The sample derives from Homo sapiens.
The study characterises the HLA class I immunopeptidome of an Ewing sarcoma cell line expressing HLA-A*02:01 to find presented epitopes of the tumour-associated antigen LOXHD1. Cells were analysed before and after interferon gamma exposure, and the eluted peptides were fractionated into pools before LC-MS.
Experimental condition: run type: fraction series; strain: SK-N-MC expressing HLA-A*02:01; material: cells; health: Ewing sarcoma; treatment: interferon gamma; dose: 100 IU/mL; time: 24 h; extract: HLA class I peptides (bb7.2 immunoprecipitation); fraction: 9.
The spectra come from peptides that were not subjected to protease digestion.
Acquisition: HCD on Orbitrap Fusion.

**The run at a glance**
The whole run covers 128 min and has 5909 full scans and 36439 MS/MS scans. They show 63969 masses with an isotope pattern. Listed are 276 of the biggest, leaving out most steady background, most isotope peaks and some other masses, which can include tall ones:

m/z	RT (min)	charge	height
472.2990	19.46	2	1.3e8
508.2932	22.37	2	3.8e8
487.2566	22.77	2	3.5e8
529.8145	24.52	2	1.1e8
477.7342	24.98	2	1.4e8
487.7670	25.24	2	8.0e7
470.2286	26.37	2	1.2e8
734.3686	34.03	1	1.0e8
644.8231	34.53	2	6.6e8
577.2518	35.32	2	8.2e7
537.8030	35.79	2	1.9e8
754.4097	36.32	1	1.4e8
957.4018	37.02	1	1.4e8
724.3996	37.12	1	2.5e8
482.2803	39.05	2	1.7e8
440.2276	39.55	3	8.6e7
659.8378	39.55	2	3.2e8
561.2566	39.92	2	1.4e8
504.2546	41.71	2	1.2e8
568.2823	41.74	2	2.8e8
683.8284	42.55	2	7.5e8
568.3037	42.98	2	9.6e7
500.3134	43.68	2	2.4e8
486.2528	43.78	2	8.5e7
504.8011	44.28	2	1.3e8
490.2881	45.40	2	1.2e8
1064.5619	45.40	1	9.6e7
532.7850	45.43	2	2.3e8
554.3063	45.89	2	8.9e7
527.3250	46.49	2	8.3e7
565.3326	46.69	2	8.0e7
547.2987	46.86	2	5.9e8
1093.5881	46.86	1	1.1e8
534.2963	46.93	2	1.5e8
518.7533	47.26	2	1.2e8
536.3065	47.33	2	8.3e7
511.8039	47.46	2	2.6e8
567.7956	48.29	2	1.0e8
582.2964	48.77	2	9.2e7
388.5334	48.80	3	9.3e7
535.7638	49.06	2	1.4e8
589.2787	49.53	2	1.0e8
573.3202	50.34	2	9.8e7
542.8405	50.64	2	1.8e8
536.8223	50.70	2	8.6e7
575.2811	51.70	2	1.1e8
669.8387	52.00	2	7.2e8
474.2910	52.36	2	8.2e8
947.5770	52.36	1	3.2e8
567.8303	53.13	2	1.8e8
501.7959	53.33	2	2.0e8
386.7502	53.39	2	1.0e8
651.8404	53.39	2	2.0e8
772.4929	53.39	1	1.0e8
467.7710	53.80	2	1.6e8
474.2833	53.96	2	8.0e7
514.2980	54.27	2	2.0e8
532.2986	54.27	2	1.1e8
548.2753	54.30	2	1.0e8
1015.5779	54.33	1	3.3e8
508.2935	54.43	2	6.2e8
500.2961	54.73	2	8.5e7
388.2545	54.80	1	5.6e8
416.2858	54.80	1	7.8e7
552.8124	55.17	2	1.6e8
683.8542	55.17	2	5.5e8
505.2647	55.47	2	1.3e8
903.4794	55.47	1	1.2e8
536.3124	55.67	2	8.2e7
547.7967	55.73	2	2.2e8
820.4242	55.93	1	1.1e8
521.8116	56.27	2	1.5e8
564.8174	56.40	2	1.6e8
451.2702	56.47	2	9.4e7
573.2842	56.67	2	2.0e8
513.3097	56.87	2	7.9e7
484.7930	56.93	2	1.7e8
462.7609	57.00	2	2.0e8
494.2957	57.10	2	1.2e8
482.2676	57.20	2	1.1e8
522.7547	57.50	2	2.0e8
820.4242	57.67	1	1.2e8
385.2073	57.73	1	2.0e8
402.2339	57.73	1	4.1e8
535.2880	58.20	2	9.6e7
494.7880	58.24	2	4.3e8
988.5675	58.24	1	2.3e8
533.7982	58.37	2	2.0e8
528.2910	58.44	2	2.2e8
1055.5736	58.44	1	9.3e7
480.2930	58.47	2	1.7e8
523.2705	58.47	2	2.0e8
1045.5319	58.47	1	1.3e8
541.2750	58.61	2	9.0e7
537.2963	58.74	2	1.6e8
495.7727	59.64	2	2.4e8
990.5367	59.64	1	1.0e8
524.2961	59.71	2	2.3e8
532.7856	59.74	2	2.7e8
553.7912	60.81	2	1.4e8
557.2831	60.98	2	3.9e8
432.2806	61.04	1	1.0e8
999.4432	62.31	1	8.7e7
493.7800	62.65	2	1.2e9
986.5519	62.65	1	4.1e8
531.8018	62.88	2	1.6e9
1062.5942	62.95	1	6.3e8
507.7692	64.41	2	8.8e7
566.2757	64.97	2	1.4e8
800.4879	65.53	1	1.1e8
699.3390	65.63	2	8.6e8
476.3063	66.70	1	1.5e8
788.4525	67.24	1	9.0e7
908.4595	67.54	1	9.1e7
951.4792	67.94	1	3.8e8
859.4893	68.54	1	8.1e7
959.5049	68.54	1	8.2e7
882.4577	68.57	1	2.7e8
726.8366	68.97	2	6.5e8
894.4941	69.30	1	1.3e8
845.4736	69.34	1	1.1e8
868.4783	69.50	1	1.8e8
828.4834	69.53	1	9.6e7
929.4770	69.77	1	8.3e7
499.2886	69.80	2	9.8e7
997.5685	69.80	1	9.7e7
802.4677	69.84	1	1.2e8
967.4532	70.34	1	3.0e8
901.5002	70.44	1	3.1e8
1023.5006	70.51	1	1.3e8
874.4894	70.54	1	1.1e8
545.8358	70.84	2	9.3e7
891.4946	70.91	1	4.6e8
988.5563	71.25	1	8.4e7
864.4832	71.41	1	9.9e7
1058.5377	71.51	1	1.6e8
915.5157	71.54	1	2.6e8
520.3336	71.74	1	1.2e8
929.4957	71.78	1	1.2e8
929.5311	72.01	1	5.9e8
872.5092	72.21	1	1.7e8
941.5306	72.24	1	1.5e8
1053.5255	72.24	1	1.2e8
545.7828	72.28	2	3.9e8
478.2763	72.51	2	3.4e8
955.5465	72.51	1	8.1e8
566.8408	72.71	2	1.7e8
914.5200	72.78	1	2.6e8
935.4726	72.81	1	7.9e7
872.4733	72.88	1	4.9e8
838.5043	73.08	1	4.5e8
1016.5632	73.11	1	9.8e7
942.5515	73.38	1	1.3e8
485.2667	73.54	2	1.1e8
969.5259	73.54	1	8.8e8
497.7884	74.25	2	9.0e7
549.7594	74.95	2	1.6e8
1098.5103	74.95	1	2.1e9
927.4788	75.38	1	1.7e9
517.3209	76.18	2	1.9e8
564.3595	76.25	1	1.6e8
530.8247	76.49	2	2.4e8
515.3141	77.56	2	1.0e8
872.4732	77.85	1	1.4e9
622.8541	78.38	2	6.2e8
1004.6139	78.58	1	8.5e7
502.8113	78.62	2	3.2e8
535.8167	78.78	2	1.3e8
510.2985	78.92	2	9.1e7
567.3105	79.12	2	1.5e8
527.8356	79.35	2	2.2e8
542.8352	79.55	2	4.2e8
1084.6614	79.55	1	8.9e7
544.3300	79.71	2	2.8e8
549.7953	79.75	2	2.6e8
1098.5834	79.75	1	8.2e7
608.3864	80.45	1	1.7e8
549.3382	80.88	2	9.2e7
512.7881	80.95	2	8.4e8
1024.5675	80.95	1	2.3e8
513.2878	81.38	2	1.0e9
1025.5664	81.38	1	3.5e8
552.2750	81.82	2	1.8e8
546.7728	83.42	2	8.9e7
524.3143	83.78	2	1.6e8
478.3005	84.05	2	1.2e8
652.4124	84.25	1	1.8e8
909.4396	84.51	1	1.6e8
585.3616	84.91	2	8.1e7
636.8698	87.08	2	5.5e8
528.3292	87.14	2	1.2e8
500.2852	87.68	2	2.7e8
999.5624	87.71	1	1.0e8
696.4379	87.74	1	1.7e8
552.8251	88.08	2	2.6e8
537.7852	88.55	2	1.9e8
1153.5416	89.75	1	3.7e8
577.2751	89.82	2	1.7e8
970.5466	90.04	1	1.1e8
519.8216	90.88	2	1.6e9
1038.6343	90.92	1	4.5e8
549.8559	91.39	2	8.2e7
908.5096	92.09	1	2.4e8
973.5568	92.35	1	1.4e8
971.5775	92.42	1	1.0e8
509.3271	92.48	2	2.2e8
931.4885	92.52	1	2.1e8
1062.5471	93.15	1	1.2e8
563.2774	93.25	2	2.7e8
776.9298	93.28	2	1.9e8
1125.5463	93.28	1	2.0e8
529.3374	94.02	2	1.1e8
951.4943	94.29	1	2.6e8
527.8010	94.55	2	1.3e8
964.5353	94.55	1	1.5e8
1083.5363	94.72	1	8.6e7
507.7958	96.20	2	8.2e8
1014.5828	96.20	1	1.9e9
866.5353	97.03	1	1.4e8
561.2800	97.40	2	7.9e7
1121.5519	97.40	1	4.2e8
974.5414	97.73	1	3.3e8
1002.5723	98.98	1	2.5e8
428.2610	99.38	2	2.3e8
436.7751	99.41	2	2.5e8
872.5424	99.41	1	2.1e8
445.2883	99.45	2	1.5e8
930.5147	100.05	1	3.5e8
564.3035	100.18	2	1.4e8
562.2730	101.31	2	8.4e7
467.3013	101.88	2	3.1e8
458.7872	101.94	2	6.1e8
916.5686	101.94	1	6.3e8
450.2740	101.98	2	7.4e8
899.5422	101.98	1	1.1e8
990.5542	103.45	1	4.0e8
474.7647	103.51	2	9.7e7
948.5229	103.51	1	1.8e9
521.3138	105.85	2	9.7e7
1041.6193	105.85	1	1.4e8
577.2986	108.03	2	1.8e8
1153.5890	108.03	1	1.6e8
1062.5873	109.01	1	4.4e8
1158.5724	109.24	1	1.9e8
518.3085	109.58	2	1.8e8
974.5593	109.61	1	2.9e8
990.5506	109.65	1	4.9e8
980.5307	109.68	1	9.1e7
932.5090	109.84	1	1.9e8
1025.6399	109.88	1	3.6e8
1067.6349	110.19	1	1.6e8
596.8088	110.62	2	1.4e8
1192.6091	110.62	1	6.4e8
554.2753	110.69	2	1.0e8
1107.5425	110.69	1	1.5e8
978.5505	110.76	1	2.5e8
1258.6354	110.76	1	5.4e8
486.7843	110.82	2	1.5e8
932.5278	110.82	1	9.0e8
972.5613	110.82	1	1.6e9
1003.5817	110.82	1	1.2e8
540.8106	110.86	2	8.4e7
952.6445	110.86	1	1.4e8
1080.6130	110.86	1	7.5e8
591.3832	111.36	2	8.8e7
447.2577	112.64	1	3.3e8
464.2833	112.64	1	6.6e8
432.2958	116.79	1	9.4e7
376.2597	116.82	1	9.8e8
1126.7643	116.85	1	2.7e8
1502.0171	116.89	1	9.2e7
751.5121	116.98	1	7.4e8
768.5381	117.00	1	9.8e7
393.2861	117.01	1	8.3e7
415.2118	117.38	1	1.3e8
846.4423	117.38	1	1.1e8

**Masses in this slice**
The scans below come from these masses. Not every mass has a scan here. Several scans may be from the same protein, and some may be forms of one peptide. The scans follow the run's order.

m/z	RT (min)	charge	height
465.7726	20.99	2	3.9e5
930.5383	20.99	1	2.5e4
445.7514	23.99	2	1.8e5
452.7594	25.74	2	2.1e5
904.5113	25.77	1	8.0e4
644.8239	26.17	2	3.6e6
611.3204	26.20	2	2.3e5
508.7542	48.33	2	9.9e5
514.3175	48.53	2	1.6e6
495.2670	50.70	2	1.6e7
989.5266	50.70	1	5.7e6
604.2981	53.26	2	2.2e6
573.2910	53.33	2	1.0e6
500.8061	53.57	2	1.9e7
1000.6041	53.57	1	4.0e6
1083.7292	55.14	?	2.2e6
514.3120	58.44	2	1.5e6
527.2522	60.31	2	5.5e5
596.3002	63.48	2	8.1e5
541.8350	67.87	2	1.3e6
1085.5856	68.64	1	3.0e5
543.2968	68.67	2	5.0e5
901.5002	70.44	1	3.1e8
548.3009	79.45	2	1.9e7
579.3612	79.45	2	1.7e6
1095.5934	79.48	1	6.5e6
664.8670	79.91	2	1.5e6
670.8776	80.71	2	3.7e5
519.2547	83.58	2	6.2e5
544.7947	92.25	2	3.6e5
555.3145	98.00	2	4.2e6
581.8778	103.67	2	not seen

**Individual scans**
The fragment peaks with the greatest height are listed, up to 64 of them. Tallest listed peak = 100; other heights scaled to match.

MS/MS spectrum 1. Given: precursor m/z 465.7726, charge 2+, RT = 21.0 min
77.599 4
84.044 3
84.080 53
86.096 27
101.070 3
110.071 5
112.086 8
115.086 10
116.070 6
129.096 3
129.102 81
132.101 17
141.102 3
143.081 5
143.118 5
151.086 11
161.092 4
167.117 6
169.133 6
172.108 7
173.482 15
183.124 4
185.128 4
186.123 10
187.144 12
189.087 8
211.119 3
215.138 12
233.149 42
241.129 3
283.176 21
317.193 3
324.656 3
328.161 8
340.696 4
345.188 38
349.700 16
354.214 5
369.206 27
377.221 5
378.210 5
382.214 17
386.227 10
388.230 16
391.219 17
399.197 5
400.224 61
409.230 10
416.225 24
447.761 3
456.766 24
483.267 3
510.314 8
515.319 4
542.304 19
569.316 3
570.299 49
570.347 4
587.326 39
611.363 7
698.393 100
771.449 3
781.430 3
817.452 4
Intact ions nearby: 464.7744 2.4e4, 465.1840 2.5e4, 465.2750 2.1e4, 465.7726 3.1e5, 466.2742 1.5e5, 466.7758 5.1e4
Ions assigned:
- 132.101: y(1) +L
- 233.149: y(2) +T
- 515.319: y(5) +PGK
- 189.087: b(2) +ST
- 345.188: b(3) +R
- 416.225: b(4) +A
- 570.299: b(6) +PG
- 698.393: b(7) +K
- 349.700: b(7)²⁺
- 400.224: b(8)²⁺ +T
- 215.138: y(2)-H2O
- 328.161: b(3)-NH3
- 399.197: b(4)-NH3
- 340.696: b(7)-H2O²⁺
- 781.430: b(8)-H2O
- 391.219: b(8)-H2O²⁺
- 161.092: a(2)
- 317.193: a(3)
- 388.230: a(4)
- 542.304: a(6)
- 456.766: parent-H2O²⁺
- 186.123: int(GK)
- 283.176: int(PGK)
- 354.214: int(APGK)
- 84.080: Imm-K-NH3
- 86.096: Imm-L/I
- 112.086: Imm-R-NH3
Assignment: STRAPGKTL (90%)
Protein: Probable E3 ubiquitin-protein ligase HERC6 (HERC6, Q8IVU3)

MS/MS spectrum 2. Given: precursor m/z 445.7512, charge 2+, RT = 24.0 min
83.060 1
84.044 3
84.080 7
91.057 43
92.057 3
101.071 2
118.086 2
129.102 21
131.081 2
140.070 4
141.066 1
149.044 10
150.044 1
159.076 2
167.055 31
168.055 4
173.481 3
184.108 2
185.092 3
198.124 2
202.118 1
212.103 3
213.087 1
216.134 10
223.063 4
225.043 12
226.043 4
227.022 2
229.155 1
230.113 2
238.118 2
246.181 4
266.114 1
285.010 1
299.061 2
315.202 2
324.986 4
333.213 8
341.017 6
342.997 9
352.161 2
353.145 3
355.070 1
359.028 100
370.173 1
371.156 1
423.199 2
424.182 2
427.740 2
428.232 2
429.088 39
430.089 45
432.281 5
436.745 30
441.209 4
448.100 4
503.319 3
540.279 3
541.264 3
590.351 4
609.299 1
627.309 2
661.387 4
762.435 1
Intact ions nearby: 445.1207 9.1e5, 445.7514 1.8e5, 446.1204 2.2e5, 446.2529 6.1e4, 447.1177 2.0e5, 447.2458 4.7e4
Ions assigned:
- 118.086: y(1) +V
- 246.181: y(2) +K
- 333.213: y(3) +S
- 432.281: y(4) +V
- 503.319: y(5) +A
- 590.351: y(6) +S
- 661.387: y(7) +A
- 762.435: y(8) +T
- 230.113: b(2) +QT
- 229.155: y(2)-NH3
- 315.202: y(3)-H2O
- 212.103: b(2)-H2O
- 213.087: b(2)-NH3
- 370.173: b(4)-H2O
- 371.156: b(4)-NH3
- 441.209: b(5)-H2O
- 540.279: b(6)-H2O
- 541.264: b(6)-NH3
- 627.309: b(7)-H2O
- 101.071: a(1)
- 202.118: a(2)
- 436.745: parent-H2O²⁺
- 84.044: Imm-Q-NH3
- 84.080: Imm-K-NH3
Assignment: QTASAVSKV (99%)
Protein: Arf-GAP domain and FG repeat-containing protein 1 (AGFG1, P52594)

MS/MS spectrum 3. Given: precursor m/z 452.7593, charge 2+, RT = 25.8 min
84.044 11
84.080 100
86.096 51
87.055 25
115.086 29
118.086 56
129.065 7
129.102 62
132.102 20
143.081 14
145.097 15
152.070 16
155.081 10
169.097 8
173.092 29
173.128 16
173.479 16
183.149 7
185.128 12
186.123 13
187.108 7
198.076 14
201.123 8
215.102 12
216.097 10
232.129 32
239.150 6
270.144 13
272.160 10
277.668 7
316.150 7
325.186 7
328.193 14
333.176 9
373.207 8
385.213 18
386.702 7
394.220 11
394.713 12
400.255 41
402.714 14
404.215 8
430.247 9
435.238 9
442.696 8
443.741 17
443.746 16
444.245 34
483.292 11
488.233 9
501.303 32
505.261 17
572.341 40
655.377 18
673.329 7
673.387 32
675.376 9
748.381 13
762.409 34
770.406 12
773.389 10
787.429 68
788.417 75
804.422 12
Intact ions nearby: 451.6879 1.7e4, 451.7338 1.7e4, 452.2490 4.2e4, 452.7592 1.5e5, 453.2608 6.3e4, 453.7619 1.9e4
Ions assigned:
- 118.086: y(1) +V
- 232.129: y(2) +N
- 333.176: y(3) +T
- 404.215: y(4) +A
- 505.261: y(5) +T
- 400.255: b(4)
- 501.303: b(5) +T
- 572.341: b(6) +A
- 673.387: b(7) +T
- 787.429: b(8) +N
- 394.220: b(8)²⁺
- 215.102: y(2)-NH3
- 316.150: y(3)-NH3
- 488.233: y(5)-NH3
- 483.292: b(5)-H2O
- 277.668: b(6)-H2O²⁺
- 655.377: b(7)-H2O
- 328.193: b(7)-H2O²⁺
- 770.406: b(8)-NH3
- 385.213: b(8)-H2O²⁺
- 444.245: parent-NH3²⁺
- 145.097: int(TA-CO)
- 155.081: int(TA-H2O)
- 173.092: int(TA)
- 173.128: int(VT-CO)
- 201.123: int(VT)
- 216.097: int(TN)
- 272.160: int(TAV)
- 373.207: int(TAVT)
- 84.080: Imm-K-NH3
- 87.055: Imm-N
Assignment: KTAVTATNV (99%)
Protein: Pre-B-cell leukemia transcription factor 1 (PBX1, P40424)

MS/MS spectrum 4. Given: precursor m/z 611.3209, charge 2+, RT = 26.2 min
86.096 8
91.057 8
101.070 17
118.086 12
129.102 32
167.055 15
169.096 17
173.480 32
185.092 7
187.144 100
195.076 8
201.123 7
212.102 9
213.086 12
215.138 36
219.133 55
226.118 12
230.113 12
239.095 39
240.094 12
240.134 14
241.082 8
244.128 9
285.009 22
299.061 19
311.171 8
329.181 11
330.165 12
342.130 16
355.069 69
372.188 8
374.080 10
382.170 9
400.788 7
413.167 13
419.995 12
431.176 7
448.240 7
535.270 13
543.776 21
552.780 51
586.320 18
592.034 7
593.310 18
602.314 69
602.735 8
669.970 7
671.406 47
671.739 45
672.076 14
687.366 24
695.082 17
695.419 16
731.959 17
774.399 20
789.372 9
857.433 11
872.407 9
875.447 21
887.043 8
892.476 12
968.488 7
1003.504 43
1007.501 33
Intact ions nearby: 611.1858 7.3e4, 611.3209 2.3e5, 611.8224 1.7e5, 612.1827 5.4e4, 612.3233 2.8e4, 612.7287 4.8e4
Ions assigned:
- 118.086: y(1) +V
- 219.133: y(2) +T
- 448.240: y(4) +TQ
- 535.270: y(5) +S
- 892.476: y(8) +KQT
- 1007.501: y(9) +D
- 215.138: b(2) +TL
- 330.165: b(3) +D
- 586.320: b(5) +KQ
- 687.366: b(6) +T
- 774.399: b(7) +S
- 875.447: b(8) +T
- 1003.504: b(9) +Q
- 552.780: b(10)²⁺ +T
- 201.123: y(2)-H2O
- 329.181: y(3)-H2O
- 857.433: b(8)-H2O
- 543.776: b(10)-H2O²⁺
- 187.144: a(2)
- 602.314: parent-H2O²⁺
- 212.102: int(QT-H2O)
- 230.113: int(QT)
- 244.128: int(DK)
- 372.188: int(DKQ)
- 86.096: Imm-L/I
- 101.070: Imm-Q
Assignment: TLDKQTSTQTV (99%)
Protein: KN motif and ankyrin repeat domain-containing protein 1 (KANK1, Q14678)

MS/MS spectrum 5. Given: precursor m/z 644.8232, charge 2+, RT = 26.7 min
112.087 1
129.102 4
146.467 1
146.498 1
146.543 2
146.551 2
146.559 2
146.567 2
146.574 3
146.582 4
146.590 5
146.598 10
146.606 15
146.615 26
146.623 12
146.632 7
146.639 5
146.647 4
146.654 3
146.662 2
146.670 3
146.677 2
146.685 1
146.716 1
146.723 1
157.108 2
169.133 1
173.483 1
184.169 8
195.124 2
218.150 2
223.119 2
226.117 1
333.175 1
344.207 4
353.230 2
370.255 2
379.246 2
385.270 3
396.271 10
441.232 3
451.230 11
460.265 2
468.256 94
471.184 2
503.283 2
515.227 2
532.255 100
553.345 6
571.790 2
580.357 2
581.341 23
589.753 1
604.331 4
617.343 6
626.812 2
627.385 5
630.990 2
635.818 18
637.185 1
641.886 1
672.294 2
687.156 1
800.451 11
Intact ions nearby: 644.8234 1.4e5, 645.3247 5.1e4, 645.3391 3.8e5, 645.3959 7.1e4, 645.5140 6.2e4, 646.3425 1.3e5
Ions assigned: no ion series assigned
Assignment: not identified

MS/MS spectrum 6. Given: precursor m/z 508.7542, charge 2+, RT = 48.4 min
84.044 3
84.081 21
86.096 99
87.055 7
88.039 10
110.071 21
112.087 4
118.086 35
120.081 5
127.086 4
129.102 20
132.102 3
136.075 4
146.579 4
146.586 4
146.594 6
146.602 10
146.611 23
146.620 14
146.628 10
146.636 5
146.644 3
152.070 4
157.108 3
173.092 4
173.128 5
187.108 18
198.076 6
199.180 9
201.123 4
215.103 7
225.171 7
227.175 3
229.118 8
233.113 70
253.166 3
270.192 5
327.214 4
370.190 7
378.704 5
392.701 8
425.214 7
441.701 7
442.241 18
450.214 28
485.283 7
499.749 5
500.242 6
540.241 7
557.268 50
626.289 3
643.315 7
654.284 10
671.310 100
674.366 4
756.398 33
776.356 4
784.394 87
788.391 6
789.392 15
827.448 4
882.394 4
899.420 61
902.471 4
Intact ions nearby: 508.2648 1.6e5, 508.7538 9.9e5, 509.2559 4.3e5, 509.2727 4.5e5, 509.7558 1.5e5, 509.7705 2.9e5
Ions assigned:
- 118.086: y(1) +V
- 233.113: y(2) +D
- 270.192: b(2) +RL
- 327.214: b(3) +G
- 442.241: b(4) +D
- 557.268: b(5) +D
- 671.310: b(6) +N
- 784.394: b(7) +I
- 392.701: b(7)²⁺
- 899.420: b(8) +D
- 450.214: b(8)²⁺
- 215.103: y(2)-H2O
- 253.166: b(2)-NH3
- 425.214: b(4)-NH3
- 540.241: b(5)-NH3
- 654.284: b(6)-NH3
- 882.394: b(8)-NH3
- 441.701: b(8)-NH3²⁺
- 643.315: a(6)
- 756.398: a(7)
- 499.749: parent-H2O²⁺
- 500.242: parent-NH3²⁺
- 201.123: int(ID-CO)
- 229.118: int(ID)
- 86.096: Imm-L/I
- 87.055: Imm-N
- 88.039: Imm-D
- 112.087: Imm-R-NH3
Assignment: RLGDDNIDV (99%)
Protein: HEAT repeat-containing protein 1 (HEATR1, Q9H583)

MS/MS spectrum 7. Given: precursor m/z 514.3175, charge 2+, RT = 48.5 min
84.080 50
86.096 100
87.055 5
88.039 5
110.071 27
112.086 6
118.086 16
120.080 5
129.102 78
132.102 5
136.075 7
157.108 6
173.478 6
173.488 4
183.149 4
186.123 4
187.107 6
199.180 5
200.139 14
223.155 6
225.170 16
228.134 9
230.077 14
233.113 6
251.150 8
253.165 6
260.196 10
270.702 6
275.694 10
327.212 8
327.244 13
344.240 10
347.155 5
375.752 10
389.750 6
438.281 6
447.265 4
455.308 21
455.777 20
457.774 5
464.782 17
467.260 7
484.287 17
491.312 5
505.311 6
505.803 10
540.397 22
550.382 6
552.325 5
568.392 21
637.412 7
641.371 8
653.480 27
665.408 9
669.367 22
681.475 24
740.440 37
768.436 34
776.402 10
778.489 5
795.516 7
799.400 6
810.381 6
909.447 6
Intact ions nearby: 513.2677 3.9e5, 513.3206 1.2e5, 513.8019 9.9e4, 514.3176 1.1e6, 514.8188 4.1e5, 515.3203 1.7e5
Ions assigned:
- 118.086: y(1) +V
- 233.113: y(2) +D
- 347.155: y(3) +N
- 327.212: b(3) +RLG
- 455.308: b(4) +K
- 568.392: b(5) +L
- 681.475: b(6) +I
- 795.516: b(7) +N
- 455.777: b(8)²⁺ +D
- 253.165: b(2)-NH3
- 438.281: b(4)-NH3
- 550.382: b(5)-H2O
- 275.694: b(5)-H2O²⁺
- 778.489: b(7)-NH3
- 389.750: b(7)-NH3²⁺
- 447.265: b(8)-NH3²⁺
- 540.397: a(5)
- 653.480: a(6)
- 505.311: parent-H2O²⁺
- 505.803: parent-NH3²⁺
- 84.080: Imm-K-NH3
- 86.096: Imm-L/I
- 87.055: Imm-N
- 88.039: Imm-D
- 112.086: Imm-R-NH3
Assignment: RLGKLINDV (99%)
Protein: Mediator of RNA polymerase II transcription subunit 26 (MED26, O95402)

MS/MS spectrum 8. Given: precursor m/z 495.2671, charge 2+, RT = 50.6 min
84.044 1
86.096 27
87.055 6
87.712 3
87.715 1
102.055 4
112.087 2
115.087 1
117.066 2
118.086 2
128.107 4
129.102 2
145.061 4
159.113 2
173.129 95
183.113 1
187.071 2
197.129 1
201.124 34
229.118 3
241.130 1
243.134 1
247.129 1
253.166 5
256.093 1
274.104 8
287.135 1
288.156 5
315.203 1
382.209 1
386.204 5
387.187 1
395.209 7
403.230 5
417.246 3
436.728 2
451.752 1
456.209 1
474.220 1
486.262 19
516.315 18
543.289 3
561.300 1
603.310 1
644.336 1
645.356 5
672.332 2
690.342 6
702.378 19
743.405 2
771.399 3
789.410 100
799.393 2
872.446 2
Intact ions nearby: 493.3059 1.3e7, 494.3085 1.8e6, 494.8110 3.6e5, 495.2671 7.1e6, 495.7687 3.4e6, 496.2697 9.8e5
Ions assigned:
- 118.086: y(1) +V
- 247.129: y(2) +E
- 403.230: y(3) +R
- 516.315: y(4) +L
- 645.356: y(5) +E
- 702.378: y(6) +G
- 789.410: y(7) +S
- 395.209: y(7)²⁺
- 451.752: y(8)²⁺ +L
- 201.124: b(2) +SL
- 288.156: b(3) +S
- 474.220: b(5) +GE
- 743.405: b(7) +LR
- 872.446: b(8) +E
- 436.728: b(8)²⁺
- 229.118: y(2)-H2O
- 386.204: y(3)-NH3
- 771.399: y(7)-H2O
- 183.113: b(2)-H2O
- 456.209: b(5)-H2O
- 173.129: a(2)
- 486.262: parent-H2O²⁺
- 117.066: int(SG-CO)
- 145.061: int(SG)
- 187.071: int(GE)
- 243.134: int(EL)
- 256.093: int(SGE-H2O)
- 274.104: int(SGE)
- 387.187: int(LSGE)
- 84.044: Imm-E-H2O
- 86.096: Imm-L/I
- 102.055: Imm-E
- 112.087: Imm-R-NH3
Assignment: SLSGELREV (99%)
Protein: Cell division cycle and apoptosis regulator protein 1 (CCAR1, Q8IX12)

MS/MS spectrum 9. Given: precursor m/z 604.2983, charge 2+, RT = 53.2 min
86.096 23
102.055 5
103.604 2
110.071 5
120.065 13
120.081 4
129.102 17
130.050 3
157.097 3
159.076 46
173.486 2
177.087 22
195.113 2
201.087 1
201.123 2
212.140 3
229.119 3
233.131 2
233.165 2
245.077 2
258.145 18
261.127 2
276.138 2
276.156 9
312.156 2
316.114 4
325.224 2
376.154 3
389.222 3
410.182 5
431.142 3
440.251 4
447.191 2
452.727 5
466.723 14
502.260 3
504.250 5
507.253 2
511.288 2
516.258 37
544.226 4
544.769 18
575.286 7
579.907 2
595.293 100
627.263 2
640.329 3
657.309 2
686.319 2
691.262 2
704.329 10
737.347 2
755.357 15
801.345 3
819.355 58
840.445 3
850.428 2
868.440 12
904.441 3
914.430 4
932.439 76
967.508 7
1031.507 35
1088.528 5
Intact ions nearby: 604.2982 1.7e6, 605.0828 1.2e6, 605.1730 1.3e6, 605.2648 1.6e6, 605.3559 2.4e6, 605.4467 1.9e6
Ions assigned:
- 120.065: y(1) +T
- 177.087: y(2) +G
- 276.156: y(3) +V
- 276.138: b(2) +KM(ox)
- 389.222: b(3) +L
- 504.250: b(4) +D
- 575.286: b(5) +A
- 704.329: b(6) +E
- 819.355: b(7) +D
- 410.182: b(7)²⁺
- 932.439: b(8) +I
- 466.723: b(8)²⁺
- 1031.507: b(9) +V
- 516.258: b(9)²⁺
- 1088.528: b(10) +G
- 544.769: b(10)²⁺
- 102.055: y(1)-H2O
- 159.076: y(2)-H2O
- 258.145: y(3)-H2O
- 212.140: b(2)-CH4SO
- 325.224: b(3)-CH4SO
- 440.251: b(4)-CH4SO
- 511.288: b(5)-CH4SO
- 640.329: b(6)-CH4SO
- 686.319: b(6)-H2O
- 755.357: b(7)-CH4SO
- 801.345: b(7)-H2O
- 868.440: b(8)-CH4SO
- 914.430: b(8)-H2O
- 967.508: b(9)-CH4SO
- 507.253: b(9)-H2O²⁺
- 904.441: a(8)
- 595.293: parent-H2O²⁺
- 129.102: int(VG-CO)
- 157.097: int(VG)
- 201.087: int(AE)
- 201.123: int(LD-CO)
- 229.119: int(LD)
- 233.131: int(M(ox)L-CO)
- 245.077: int(ED)
- 261.127: int(M(ox)L)
- 316.114: int(DAE)
- 376.154: int(M(ox)LD)
- 431.142: int(DAED)
- 447.191: int(M(ox)LDA)
- 86.096: Imm-L/I
Assignment: KM(ox)LDAEDIVGT (99%)
Protein: Alpha-actinin-1 (ACTN1, P12814)

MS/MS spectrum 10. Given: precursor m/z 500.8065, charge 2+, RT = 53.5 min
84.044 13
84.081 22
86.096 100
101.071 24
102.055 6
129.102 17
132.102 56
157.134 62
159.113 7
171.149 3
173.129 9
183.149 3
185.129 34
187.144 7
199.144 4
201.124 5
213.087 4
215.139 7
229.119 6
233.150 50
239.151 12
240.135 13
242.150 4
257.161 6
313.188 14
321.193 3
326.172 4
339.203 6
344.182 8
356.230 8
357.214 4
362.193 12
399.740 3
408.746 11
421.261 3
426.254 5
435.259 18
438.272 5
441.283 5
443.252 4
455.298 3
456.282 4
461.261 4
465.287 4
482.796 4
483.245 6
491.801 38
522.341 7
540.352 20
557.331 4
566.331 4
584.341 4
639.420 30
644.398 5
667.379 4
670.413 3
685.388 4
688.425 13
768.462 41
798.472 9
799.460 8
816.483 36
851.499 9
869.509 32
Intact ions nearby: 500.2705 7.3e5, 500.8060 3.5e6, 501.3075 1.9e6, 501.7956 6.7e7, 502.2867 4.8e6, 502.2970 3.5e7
Ions assigned:
- 132.102: y(1) +L
- 233.150: y(2) +T
- 362.193: y(3) +E
- 461.261: y(4) +V
- 688.425: y(6) +KV
- 816.483: y(7) +Q
- 408.746: y(7)²⁺
- 465.287: y(8)²⁺ +L
- 185.129: b(2) +AL
- 313.188: b(3) +Q
- 441.283: b(4) +K
- 540.352: b(5) +V
- 639.420: b(6) +V
- 768.462: b(7) +E
- 869.509: b(8) +T
- 435.259: b(8)²⁺
- 215.139: y(2)-H2O
- 344.182: y(3)-H2O
- 443.252: y(4)-H2O
- 670.413: y(6)-H2O
- 798.472: y(7)-H2O
- 799.460: y(7)-NH3
- 399.740: y(7)-H2O²⁺
- 456.282: y(8)-H2O²⁺
- 522.341: b(5)-H2O
- 851.499: b(8)-H2O
- 426.254: b(8)-H2O²⁺
- 157.134: a(2)
- 491.801: parent-H2O²⁺
- 171.149: int(VV-CO)
- 199.144: int(VV)
- 201.124: int(VE-CO)
- 229.119: int(VE)
- 242.150: int(LQ)
- 257.161: int(QK)
- 356.230: int(QKV)
- 455.298: int(QKVV)
- 84.044: Imm-E-H2O
- 84.081: Imm-K-NH3
- 86.096: Imm-L/I
- 101.071: Imm-Q
- 102.055: Imm-E
Assignment: ALQKVVETL (99%)
Protein: HEAT repeat-containing protein 1 (HEATR1, Q9H583)

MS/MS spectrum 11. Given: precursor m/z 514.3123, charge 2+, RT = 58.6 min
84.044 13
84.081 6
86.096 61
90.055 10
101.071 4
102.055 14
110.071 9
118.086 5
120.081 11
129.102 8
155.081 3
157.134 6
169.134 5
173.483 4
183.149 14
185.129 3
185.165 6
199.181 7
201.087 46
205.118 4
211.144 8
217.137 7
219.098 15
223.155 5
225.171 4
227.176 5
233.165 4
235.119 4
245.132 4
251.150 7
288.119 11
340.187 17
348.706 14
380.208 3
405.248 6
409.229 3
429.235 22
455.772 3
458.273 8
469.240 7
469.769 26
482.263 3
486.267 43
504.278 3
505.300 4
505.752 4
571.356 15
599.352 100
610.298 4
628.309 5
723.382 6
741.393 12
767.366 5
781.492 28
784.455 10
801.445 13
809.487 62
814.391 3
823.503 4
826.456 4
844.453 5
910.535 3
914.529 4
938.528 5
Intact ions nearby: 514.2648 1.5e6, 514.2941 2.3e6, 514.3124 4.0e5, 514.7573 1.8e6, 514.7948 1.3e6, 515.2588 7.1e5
Ions assigned:
- 118.086: y(1) +V
- 205.118: y(2) +S
- 801.445: y(7)
- 914.529: y(8) +L
- 227.176: b(2) +IL
- 823.503: b(7)
- 910.535: b(8) +S
- 455.772: b(8)²⁺
- 199.181: a(2)
- 84.044: Imm-E-H2O
- 86.096: Imm-L/I
- 102.055: Imm-E
Assignment: ILTRLPESV (90%)
Protein: Flotillin-1 (FLOT1, O75955)
Probably mixed in: RLSEIPIEA, charge 2, m/z 514.29; its peaks: y(1) 90.055, y(2) 219.098, y(4) 429.235, b(4) 486.267, b(5) 599.352, b(7) 809.487, b(8) 938.528

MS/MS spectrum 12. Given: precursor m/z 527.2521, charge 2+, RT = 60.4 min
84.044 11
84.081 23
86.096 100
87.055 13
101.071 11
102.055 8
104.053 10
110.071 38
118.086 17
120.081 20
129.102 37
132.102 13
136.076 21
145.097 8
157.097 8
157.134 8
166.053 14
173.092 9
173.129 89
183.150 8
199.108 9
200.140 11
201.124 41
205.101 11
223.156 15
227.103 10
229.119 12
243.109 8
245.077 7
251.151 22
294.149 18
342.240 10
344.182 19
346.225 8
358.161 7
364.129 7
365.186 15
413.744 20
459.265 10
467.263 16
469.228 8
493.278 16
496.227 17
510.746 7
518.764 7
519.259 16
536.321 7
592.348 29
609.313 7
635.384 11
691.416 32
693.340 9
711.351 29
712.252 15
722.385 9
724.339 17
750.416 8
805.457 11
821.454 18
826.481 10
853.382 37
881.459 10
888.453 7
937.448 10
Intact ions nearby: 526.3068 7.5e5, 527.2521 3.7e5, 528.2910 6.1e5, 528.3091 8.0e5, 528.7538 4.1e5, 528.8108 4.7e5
Ions assigned:
- 166.053: y(1) +M(ox)
- 294.149: y(2) +K
- 365.186: y(3) +A
- 496.227: y(4) +M
- 609.313: y(5) +L
- 724.339: y(6) +D
- 853.382: y(7) +E
- 201.124: b(2) +SL
- 888.453: b(8)
- 173.129: a(2)
- 358.161: int(LED)
- 84.044: Imm-E-H2O
- 84.081: Imm-K-NH3
- 86.096: Imm-L/I
- 102.055: Imm-E
- 104.053: Imm-M
Assignment: SLEDLMAKM(ox) (99%)
Protein: Ubiquitin-like modifier-activating enzyme 5 (UBA5, Q9GZZ9)

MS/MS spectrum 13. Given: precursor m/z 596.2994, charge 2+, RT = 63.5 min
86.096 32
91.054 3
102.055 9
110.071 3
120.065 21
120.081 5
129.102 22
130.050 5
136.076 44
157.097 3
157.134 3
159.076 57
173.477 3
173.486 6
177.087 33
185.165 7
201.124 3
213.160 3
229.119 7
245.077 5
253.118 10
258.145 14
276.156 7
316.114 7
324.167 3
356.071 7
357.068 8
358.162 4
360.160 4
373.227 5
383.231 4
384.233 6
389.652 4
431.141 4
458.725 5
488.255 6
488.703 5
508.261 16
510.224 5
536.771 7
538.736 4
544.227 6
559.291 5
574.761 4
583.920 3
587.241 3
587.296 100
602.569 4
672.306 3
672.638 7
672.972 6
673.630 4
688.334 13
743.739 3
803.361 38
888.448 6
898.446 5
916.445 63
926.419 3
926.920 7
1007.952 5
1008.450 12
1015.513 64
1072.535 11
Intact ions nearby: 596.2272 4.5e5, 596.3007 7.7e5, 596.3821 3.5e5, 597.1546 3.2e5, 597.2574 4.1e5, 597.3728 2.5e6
Against scan 9, this peptide measures about 16.00 Da lighter. Recurring here: that scan's y(1), y(2) and y(3). Shifted by that mass: that scan's b(3) to 373.227, b(4) to 488.255, b(5) to 559.291, b(6) to 688.334, b(7) to 803.361.
Ions assigned:
- 120.065: y(1) +T
- 177.087: y(2) +G
- 276.156: y(3) +V
- 373.227: b(3) +KML
- 488.255: b(4) +D
- 559.291: b(5) +A
- 688.334: b(6) +E
- 803.361: b(7) +D
- 916.445: b(8) +I
- 458.725: b(8)²⁺
- 1015.513: b(9) +V
- 508.261: b(9)²⁺
- 1072.535: b(10) +G
- 536.771: b(10)²⁺
- 102.055: y(1)-H2O
- 159.076: y(2)-H2O
- 258.145: y(3)-H2O
- 888.448: a(8)
- 587.296: parent-H2O²⁺
- 129.102: int(VG-CO)
- 157.097: int(VG)
- 185.165: int(IV-CO)
- 201.124: int(LD-CO)
- 213.160: int(IV)
- 229.119: int(LD)
- 245.077: int(ED)
- 316.114: int(DAE)
- 358.162: int(EDI)
- 360.160: int(MLD)
- 431.141: int(DAED)
- 86.096: Imm-L/I
Assignment: KMLDAEDIVGT (99%)
Protein: Alpha-actinin-1 (ACTN1, P12814)

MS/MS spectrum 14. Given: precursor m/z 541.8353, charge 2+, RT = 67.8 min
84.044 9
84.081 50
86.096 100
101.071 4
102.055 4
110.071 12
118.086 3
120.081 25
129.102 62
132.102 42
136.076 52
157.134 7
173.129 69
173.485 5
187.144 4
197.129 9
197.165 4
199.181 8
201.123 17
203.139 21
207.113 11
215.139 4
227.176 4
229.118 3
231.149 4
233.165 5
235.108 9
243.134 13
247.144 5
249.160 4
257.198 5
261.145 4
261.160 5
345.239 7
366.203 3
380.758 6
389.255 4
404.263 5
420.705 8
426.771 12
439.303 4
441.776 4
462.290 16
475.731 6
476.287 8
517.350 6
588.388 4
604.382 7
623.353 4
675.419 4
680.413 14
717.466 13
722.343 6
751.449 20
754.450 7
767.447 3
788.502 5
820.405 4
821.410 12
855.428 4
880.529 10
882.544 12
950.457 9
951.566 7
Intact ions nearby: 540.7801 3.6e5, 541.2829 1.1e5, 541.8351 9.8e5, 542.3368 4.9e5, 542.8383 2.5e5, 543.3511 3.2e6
Ions assigned:
- 132.102: y(1) +L
- 203.139: y(2) +A
- 366.203: y(3) +Y
- 754.450: y(6) +KFI
- 882.544: y(7) +K
- 441.776: y(7)²⁺
- 201.123: b(2) +SL
- 604.382: b(5) +KKF
- 717.466: b(6) +I
- 880.529: b(7) +Y
- 951.566: b(8) +A
- 476.287: b(8)²⁺
- 439.303: b(4)-H2O
- 173.129: a(2)
- 207.113: int(YA-CO)
- 233.165: int(FI-CO)
- 235.108: int(YA)
- 257.198: int(KK)
- 261.160: int(FI)
- 389.255: int(KFI)
- 404.263: int(KKF)
- 517.350: int(LKKF)
- 84.081: Imm-K-NH3
- 86.096: Imm-L/I
- 120.081: Imm-F
- 136.076: Imm-Y
Assignment: SLKKFIYAL (99%)
Protein: HEAT repeat-containing protein 1 (HEATR1, Q9H583)

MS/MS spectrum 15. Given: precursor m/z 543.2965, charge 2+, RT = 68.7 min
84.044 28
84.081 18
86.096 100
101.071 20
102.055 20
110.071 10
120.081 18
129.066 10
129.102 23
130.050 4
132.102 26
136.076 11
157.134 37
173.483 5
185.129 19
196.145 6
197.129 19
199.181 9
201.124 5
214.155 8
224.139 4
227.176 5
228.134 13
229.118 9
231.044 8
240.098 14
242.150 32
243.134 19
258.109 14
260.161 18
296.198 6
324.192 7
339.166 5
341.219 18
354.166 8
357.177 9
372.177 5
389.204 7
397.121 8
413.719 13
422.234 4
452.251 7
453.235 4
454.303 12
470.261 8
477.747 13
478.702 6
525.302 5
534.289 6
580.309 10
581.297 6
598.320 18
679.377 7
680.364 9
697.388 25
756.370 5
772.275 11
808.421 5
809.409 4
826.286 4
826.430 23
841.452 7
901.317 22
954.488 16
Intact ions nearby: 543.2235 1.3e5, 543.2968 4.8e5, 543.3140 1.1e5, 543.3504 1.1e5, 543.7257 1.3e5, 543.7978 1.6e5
Ions assigned:
- 132.102: y(1) +I
- 260.161: y(2) +Q
- 389.204: y(3) +E
- 242.150: b(2) +QL
- 341.219: b(3) +V
- 470.261: b(4) +E
- 598.320: b(5) +Q
- 697.388: b(6) +V
- 826.430: b(7) +E
- 954.488: b(8) +Q
- 243.134: y(2)-NH3
- 372.177: y(3)-NH3
- 224.139: b(2)-H2O
- 324.192: b(3)-NH3
- 452.251: b(4)-H2O
- 453.235: b(4)-NH3
- 580.309: b(5)-H2O
- 581.297: b(5)-NH3
- 679.377: b(6)-H2O
- 680.364: b(6)-NH3
- 808.421: b(7)-H2O
- 809.409: b(7)-NH3
- 101.071: a(1)
- 214.155: a(2)
- 534.289: parent-H2O²⁺
- 201.124: int(VE-CO)
- 228.134: int(QV)
- 229.118: int(VE)
- 240.098: int(EQ-H2O)
- 258.109: int(EQ)
- 339.166: int(VEQ-H2O)
- 357.177: int(VEQ)
- 84.044: Imm-E-H2O
- 86.096: Imm-L/I
- 102.055: Imm-E
Assignment: QLVEQVEQI (98%)
Protein: Transmembrane emp24 domain-containing protein 9 (TMED9, Q9BVK6)

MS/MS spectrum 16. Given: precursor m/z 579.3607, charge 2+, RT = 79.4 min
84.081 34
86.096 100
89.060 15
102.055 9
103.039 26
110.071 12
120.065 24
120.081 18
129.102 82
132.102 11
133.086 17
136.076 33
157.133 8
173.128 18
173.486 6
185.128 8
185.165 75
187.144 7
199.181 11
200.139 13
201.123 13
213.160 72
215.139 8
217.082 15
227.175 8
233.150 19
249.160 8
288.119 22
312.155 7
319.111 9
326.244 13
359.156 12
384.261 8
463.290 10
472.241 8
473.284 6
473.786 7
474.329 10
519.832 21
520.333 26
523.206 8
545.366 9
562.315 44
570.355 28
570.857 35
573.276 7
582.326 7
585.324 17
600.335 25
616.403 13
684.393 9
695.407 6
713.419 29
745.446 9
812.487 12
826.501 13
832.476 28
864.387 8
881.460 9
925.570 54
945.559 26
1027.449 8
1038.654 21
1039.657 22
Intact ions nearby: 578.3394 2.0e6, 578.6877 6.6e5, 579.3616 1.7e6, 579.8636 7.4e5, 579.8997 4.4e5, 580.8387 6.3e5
Ions assigned:
- 120.065: y(1) +T
- 233.150: y(2) +L
- 474.329: y(4) +KI
- 545.366: y(5) +A
- 616.403: y(6) +A
- 745.446: y(7) +E
- 832.476: y(8) +S
- 945.559: y(9) +L
- 473.284: y(9)²⁺
- 213.160: b(2) +VL
- 326.244: b(3) +L
- 684.393: b(7)
- 812.487: b(8) +K
- 925.570: b(9) +I
- 463.290: b(9)²⁺
- 1038.654: b(10) +L
- 519.832: b(10)²⁺
- 102.055: y(1)-H2O
- 215.139: y(2)-H2O
- 185.165: a(2)
- 570.355: parent-H2O²⁺
- 173.128: int(LS-CO)
- 199.181: int(LL-CO)
- 200.139: int(AK)
- 201.123: int(LS)
- 217.082: int(SE)
- 227.175: int(LL)
- 288.119: int(SEA)
- 359.156: int(SEAA)
- 384.261: int(AAKI)
- 84.081: Imm-K-NH3
- 86.096: Imm-L/I
- 473.786: y(9)²⁺ isotope
- 520.333: b(10)²⁺ isotope
- 570.857: parent-H2O²⁺ isotope
- 1039.657: b(10) isotope
Assignment: VLLSEAAKILT (99%)
Protein: UDP-glucuronosyltransferase 3A2 (UGT3A2, Q3SY77) (or a close relative)

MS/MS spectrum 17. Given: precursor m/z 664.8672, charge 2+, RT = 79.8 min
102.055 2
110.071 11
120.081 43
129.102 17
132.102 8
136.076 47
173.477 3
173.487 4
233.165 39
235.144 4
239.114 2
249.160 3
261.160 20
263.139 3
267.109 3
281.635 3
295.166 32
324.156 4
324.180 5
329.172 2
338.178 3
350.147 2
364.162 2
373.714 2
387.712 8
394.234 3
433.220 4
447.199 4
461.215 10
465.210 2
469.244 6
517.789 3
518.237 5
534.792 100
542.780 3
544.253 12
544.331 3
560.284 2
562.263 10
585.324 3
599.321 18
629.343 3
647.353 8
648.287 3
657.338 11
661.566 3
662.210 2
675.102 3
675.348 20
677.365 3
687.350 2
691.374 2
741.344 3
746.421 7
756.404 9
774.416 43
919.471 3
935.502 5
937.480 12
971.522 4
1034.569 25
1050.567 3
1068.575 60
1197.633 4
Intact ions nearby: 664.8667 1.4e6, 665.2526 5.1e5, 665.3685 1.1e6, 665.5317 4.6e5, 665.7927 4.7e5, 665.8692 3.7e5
Ions assigned:
- 132.102: y(1) +I
- 295.166: y(2) +Y
- 394.234: y(3) +V
- 971.522: y(8)
- 1068.575: y(9) +P
- 534.792: y(9)²⁺
- 261.160: b(2) +FL
- 935.502: b(8)
- 1034.569: b(9) +V
- 517.789: b(9)²⁺
- 1197.633: b(10) +Y
- 599.321: b(10)²⁺
- 1050.567: y(9)-H2O
- 233.165: a(2)
- 235.144: int(VY-CO)
- 239.114: int(HT)
- 263.139: int(VY)
- 267.109: int(EH)
- 324.156: int(PPE)
- 364.162: int(PEH)
- 461.215: int(PPEH)
- 465.210: int(PEHT)
- 562.263: int(PPEHT)
- 675.348: int(PPEHTI)
- 677.365: int(PEHTIV)
- 102.055: Imm-E
- 110.071: Imm-H
- 120.081: Imm-F
- 136.076: Imm-Y
Assignment: FLPPEHTIVYI (99%)
Protein: Polyphosphoinositide phosphatase (FIG4, Q92562)

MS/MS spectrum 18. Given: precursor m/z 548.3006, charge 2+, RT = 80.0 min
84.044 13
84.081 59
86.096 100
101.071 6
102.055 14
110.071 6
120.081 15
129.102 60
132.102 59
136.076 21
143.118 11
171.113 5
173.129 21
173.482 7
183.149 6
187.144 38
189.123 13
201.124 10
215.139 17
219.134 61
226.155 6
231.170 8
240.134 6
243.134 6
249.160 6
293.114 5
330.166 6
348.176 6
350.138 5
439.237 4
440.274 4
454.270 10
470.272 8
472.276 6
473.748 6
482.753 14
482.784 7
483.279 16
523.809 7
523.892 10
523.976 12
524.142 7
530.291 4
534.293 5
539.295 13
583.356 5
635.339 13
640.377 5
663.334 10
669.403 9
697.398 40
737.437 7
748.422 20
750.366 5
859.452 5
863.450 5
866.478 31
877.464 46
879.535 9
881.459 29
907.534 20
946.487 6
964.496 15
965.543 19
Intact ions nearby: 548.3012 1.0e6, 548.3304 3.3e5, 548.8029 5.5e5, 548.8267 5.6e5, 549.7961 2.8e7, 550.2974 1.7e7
Ions assigned:
- 132.102: y(1) +L
- 219.134: y(2) +S
- 348.176: y(3) +E
- 881.459: y(7)
- 215.139: b(2) +TL
- 472.276: b(4) +KE
- 635.339: b(5) +Y
- 748.422: b(6) +L
- 877.464: b(7) +E
- 439.237: b(7)²⁺
- 964.496: b(8) +S
- 482.753: b(8)²⁺
- 201.124: y(2)-H2O
- 330.166: y(3)-H2O
- 863.450: y(7)-H2O
- 454.270: b(4)-H2O
- 859.452: b(7)-H2O
- 946.487: b(8)-H2O
- 473.748: b(8)-H2O²⁺
- 187.144: a(2)
- 539.295: parent-H2O²⁺
- 243.134: int(LE)
- 293.114: int(EY)
- 534.293: int(LKEY)
- 84.044: Imm-E-H2O
- 84.081: Imm-K-NH3
- 86.096: Imm-L/I
- 102.055: Imm-E
- 136.076: Imm-Y
Assignment: TLKEYLESL (99%)
Protein: E3 SUMO-protein ligase RanBP2 (RANBP2, P49792) (or a close relative)

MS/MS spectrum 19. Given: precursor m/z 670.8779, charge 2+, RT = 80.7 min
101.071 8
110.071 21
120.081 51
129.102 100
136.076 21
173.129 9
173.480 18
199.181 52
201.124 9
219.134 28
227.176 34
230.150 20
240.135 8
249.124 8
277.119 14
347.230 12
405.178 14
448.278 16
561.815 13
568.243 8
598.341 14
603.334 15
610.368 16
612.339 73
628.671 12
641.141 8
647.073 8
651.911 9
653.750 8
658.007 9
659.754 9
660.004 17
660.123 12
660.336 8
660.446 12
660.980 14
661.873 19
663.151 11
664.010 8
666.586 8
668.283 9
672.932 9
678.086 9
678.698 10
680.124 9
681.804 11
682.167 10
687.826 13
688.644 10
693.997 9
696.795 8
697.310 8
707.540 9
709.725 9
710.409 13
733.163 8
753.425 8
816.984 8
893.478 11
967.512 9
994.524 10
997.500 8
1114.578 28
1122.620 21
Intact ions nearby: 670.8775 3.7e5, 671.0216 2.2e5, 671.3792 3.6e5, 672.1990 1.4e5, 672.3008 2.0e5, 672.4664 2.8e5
Ions assigned:
- 219.134: y(2) +TV
- 347.230: y(3) +K
- 448.278: y(4) +T
- 710.409: y(6) +YV
- 967.512: y(8) +EQ
- 1114.578: y(9) +F
- 227.176: b(2) +LL
- 893.478: b(7)
- 994.524: b(8) +T
- 1122.620: b(9) +K
- 561.815: b(9)²⁺
- 612.339: b(10)²⁺ +T
- 201.124: y(2)-H2O
- 603.334: b(10)-H2O²⁺
- 199.181: a(2)
- 661.873: parent-H2O²⁺
- 230.150: int(TK)
- 249.124: int(FE-CO)
- 277.119: int(FE)
- 405.178: int(FEQ)
- 568.243: int(FEQY)
- 101.071: Imm-Q
- 120.081: Imm-F
- 136.076: Imm-Y
Assignment: LLFEQYVTKTV (99%)
Protein: HEAT repeat-containing protein 1 (HEATR1, Q9H583)

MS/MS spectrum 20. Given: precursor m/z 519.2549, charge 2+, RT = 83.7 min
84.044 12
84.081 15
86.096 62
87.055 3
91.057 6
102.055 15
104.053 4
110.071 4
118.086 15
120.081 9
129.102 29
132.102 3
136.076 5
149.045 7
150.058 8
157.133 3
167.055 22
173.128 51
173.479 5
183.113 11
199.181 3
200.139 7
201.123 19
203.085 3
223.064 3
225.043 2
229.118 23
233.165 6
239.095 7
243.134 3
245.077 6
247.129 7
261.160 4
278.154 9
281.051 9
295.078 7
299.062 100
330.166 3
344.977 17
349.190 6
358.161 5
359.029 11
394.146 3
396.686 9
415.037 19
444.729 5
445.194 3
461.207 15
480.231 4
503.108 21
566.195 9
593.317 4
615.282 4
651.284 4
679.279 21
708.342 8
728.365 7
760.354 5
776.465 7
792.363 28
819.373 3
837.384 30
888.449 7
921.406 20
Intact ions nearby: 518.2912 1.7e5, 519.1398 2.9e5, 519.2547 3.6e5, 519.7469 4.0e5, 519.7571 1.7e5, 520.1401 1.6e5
Against scan 12, this peptide measures about 15.99 Da lighter. Shared peaks include scan 12's b(2) and b(8). Moved by the same mass: scan 12's y(1) to 150.058, y(2) to 278.154, y(3) to 349.190, y(4) to 480.231, y(5) to 593.317.
Ions assigned:
- 150.058: y(1) +M
- 278.154: y(2) +K
- 349.190: y(3) +A
- 480.231: y(4) +M
- 593.317: y(5) +L
- 708.342: y(6) +D
- 837.384: y(7) +E
- 201.123: b(2) +SL
- 330.166: b(3) +E
- 445.194: b(4) +D
- 760.354: b(7) +LMA
- 888.449: b(8) +K
- 444.729: b(8)²⁺
- 819.373: y(7)-H2O
- 183.113: b(2)-H2O
- 173.128: a(2)
- 358.161: int(LED)
- 84.044: Imm-E-H2O
- 84.081: Imm-K-NH3
- 86.096: Imm-L/I
- 102.055: Imm-E
- 104.053: Imm-M
Assignment: SLEDLMAKM (99%)
Protein: Ubiquitin-like modifier-activating enzyme 5 (UBA5, Q9GZZ9)

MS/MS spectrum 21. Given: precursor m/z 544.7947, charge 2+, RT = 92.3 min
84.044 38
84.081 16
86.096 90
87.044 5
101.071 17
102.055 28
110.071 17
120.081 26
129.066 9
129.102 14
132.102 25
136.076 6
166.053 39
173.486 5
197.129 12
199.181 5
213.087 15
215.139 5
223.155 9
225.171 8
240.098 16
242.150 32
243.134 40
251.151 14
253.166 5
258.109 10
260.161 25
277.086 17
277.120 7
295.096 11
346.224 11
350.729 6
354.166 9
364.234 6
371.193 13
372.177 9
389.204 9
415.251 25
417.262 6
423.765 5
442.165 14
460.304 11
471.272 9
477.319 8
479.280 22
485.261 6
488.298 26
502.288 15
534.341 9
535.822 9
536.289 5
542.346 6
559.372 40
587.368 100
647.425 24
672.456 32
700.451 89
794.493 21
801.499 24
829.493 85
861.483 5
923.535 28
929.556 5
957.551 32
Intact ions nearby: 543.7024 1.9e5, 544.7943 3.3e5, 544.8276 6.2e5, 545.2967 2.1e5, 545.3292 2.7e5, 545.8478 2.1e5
Ions assigned:
- 166.053: y(1) +M(ox)
- 295.096: y(2) +E
- 442.165: y(3) +F
- 251.151: b(2) +HL
- 364.234: b(3) +L
- 477.319: b(4) +I
- 534.341: b(5) +G
- 647.425: b(6) +L
- 794.493: b(7) +F
- 923.535: b(8) +E
- 277.086: y(2)-H2O
- 346.224: b(3)-H2O
- 223.155: a(2)
- 84.044: Imm-E-H2O
- 86.096: Imm-L/I
- 102.055: Imm-E
- 110.071: Imm-H
- 120.081: Imm-F
Assignment: HLLIGLFEM(ox) (99%)
Protein: HEAT repeat-containing protein 1 (HEATR1, Q9H583)
Probably mixed in: RLFAVLEQL, charge 2, m/z 544.83; its peaks: y(1) 132.102, y(2) 260.161, y(3) 389.204, b(3) 417.262, b(4) 488.298, y(4) 502.288, b(5) 587.368, b(6) 700.451, b(7) 829.493, b(8) 957.551

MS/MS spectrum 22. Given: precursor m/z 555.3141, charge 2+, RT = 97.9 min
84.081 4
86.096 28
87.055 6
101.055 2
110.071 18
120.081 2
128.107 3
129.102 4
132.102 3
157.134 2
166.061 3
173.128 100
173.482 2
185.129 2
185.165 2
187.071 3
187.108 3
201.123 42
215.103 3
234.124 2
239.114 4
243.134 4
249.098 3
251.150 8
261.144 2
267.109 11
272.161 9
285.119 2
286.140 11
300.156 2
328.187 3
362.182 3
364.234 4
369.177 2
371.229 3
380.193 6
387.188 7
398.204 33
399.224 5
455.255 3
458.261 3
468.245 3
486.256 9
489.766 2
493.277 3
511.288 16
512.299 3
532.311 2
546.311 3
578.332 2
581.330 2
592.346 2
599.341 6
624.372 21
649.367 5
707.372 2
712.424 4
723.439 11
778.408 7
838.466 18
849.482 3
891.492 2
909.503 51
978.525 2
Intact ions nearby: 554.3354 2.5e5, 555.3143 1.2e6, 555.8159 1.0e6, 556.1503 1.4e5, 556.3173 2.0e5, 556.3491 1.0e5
Ions assigned:
- 132.102: y(1) +I
- 261.144: y(2) +E
- 398.204: y(3) +H
- 511.288: y(4) +I
- 624.372: y(5) +I
- 723.439: y(6) +V
- 838.466: y(7) +D
- 909.503: y(8) +A
- 455.255: y(8)²⁺
- 201.123: b(2) +SL
- 272.161: b(3) +A
- 387.188: b(4) +D
- 486.256: b(5) +V
- 599.341: b(6) +I
- 712.424: b(7) +I
- 849.482: b(8) +H
- 978.525: b(9) +E
- 489.766: b(9)²⁺
- 243.134: y(2)-H2O
- 380.193: y(3)-H2O
- 493.277: y(4)-H2O
- 891.492: y(8)-H2O
- 369.177: b(4)-H2O
- 468.245: b(5)-H2O
- 581.330: b(6)-H2O
- 173.128: a(2)
- 458.261: a(5)
- 546.311: parent-H2O²⁺
- 157.134: int(LA-CO)
- 185.129: int(LA)
- 187.071: int(AD)
- 187.108: int(DV-CO)
- 215.103: int(DV)
- 239.114: int(HE-CO)
- 249.098: int(HE-H2O)
- 251.150: int(IH)
- 267.109: int(HE)
- 286.140: int(ADV)
- 300.156: int(LAD)
- 328.187: int(DVI)
- 364.234: int(IIH)
- 399.224: int(LADV)
- 86.096: Imm-L/I
- 110.071: Imm-H
Assignment: SLADVIIHEI (99%)
Protein: Aminopeptidase B (RNPEP, Q9H4A4)

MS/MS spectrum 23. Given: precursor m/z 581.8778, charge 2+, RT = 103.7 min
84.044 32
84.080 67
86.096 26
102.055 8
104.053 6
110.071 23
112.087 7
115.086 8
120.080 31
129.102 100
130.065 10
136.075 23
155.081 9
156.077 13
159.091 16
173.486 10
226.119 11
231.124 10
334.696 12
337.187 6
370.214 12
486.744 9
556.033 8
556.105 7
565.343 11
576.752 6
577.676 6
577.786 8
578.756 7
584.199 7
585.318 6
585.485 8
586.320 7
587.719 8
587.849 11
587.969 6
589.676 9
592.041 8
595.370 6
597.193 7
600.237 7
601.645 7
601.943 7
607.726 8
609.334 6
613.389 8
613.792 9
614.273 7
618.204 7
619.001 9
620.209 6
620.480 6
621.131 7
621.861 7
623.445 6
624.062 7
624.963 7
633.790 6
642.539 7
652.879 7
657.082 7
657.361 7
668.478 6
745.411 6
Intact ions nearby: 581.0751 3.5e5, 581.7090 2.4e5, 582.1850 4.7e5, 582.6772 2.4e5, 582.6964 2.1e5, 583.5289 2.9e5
Ions assigned: no ion series assigned
Assignment: unassigned

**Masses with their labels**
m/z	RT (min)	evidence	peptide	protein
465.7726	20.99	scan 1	STRAPGKTL	HERC6
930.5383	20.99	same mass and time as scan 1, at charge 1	STRAPGKTL	HERC6
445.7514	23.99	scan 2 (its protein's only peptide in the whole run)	QTASAVSKV	AGFG1 (rests on one peptide)
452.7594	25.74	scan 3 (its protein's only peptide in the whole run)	KTAVTATNV	PBX1 (rests on one peptide)
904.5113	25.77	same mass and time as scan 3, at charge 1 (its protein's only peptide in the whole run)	KTAVTATNV	PBX1 (rests on one peptide)
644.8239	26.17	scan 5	unassigned	-
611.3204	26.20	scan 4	TLDKQTSTQTV	KANK1
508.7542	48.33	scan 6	RLGDDNIDV	HEATR1
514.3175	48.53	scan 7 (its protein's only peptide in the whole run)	RLGKLINDV	MED26 (rests on one peptide)
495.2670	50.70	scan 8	SLSGELREV	CCAR1
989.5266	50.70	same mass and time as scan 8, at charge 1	SLSGELREV	CCAR1
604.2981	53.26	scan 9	KM(ox)LDAEDIVGT	ACTN1
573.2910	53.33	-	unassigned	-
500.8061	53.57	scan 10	ALQKVVETL	HEATR1
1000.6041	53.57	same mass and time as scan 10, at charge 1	ALQKVVETL	HEATR1
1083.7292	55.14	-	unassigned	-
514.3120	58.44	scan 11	ILTRLPESV	FLOT1
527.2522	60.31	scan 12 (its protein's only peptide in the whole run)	SLEDLMAKM(ox)	UBA5 (rests on one peptide)
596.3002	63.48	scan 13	KMLDAEDIVGT	ACTN1
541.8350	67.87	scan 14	SLKKFIYAL	HEATR1
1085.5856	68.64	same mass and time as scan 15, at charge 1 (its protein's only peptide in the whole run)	QLVEQVEQI	TMED9 (rests on one peptide)
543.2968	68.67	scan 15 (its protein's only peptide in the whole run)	QLVEQVEQI	TMED9 (rests on one peptide)
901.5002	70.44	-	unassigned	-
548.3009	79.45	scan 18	TLKEYLESL	RANBP2 (or a close relative)
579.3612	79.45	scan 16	VLLSEAAKILT	UGT3A2 (or a close relative)
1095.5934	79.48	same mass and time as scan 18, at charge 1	TLKEYLESL	RANBP2 (or a close relative)
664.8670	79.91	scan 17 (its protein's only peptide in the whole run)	FLPPEHTIVYI	FIG4 (rests on one peptide)
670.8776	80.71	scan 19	LLFEQYVTKTV	HEATR1
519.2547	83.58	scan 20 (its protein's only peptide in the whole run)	SLEDLMAKM	UBA5 (rests on one peptide)
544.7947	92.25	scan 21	HLLIGLFEM(ox)	HEATR1
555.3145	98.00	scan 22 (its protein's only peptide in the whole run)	SLADVIIHEI	RNPEP (rests on one peptide)
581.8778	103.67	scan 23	unassigned	-

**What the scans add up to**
- Scans 6, 10, 14, 19 and 21: 5 peptides of HEAT repeat-containing protein 1 (HEATR1, Q9H583). These scans cover residues 525-533, 792-800, 827-835, 1418-1428 and 1763-1771 of its 2144 residues.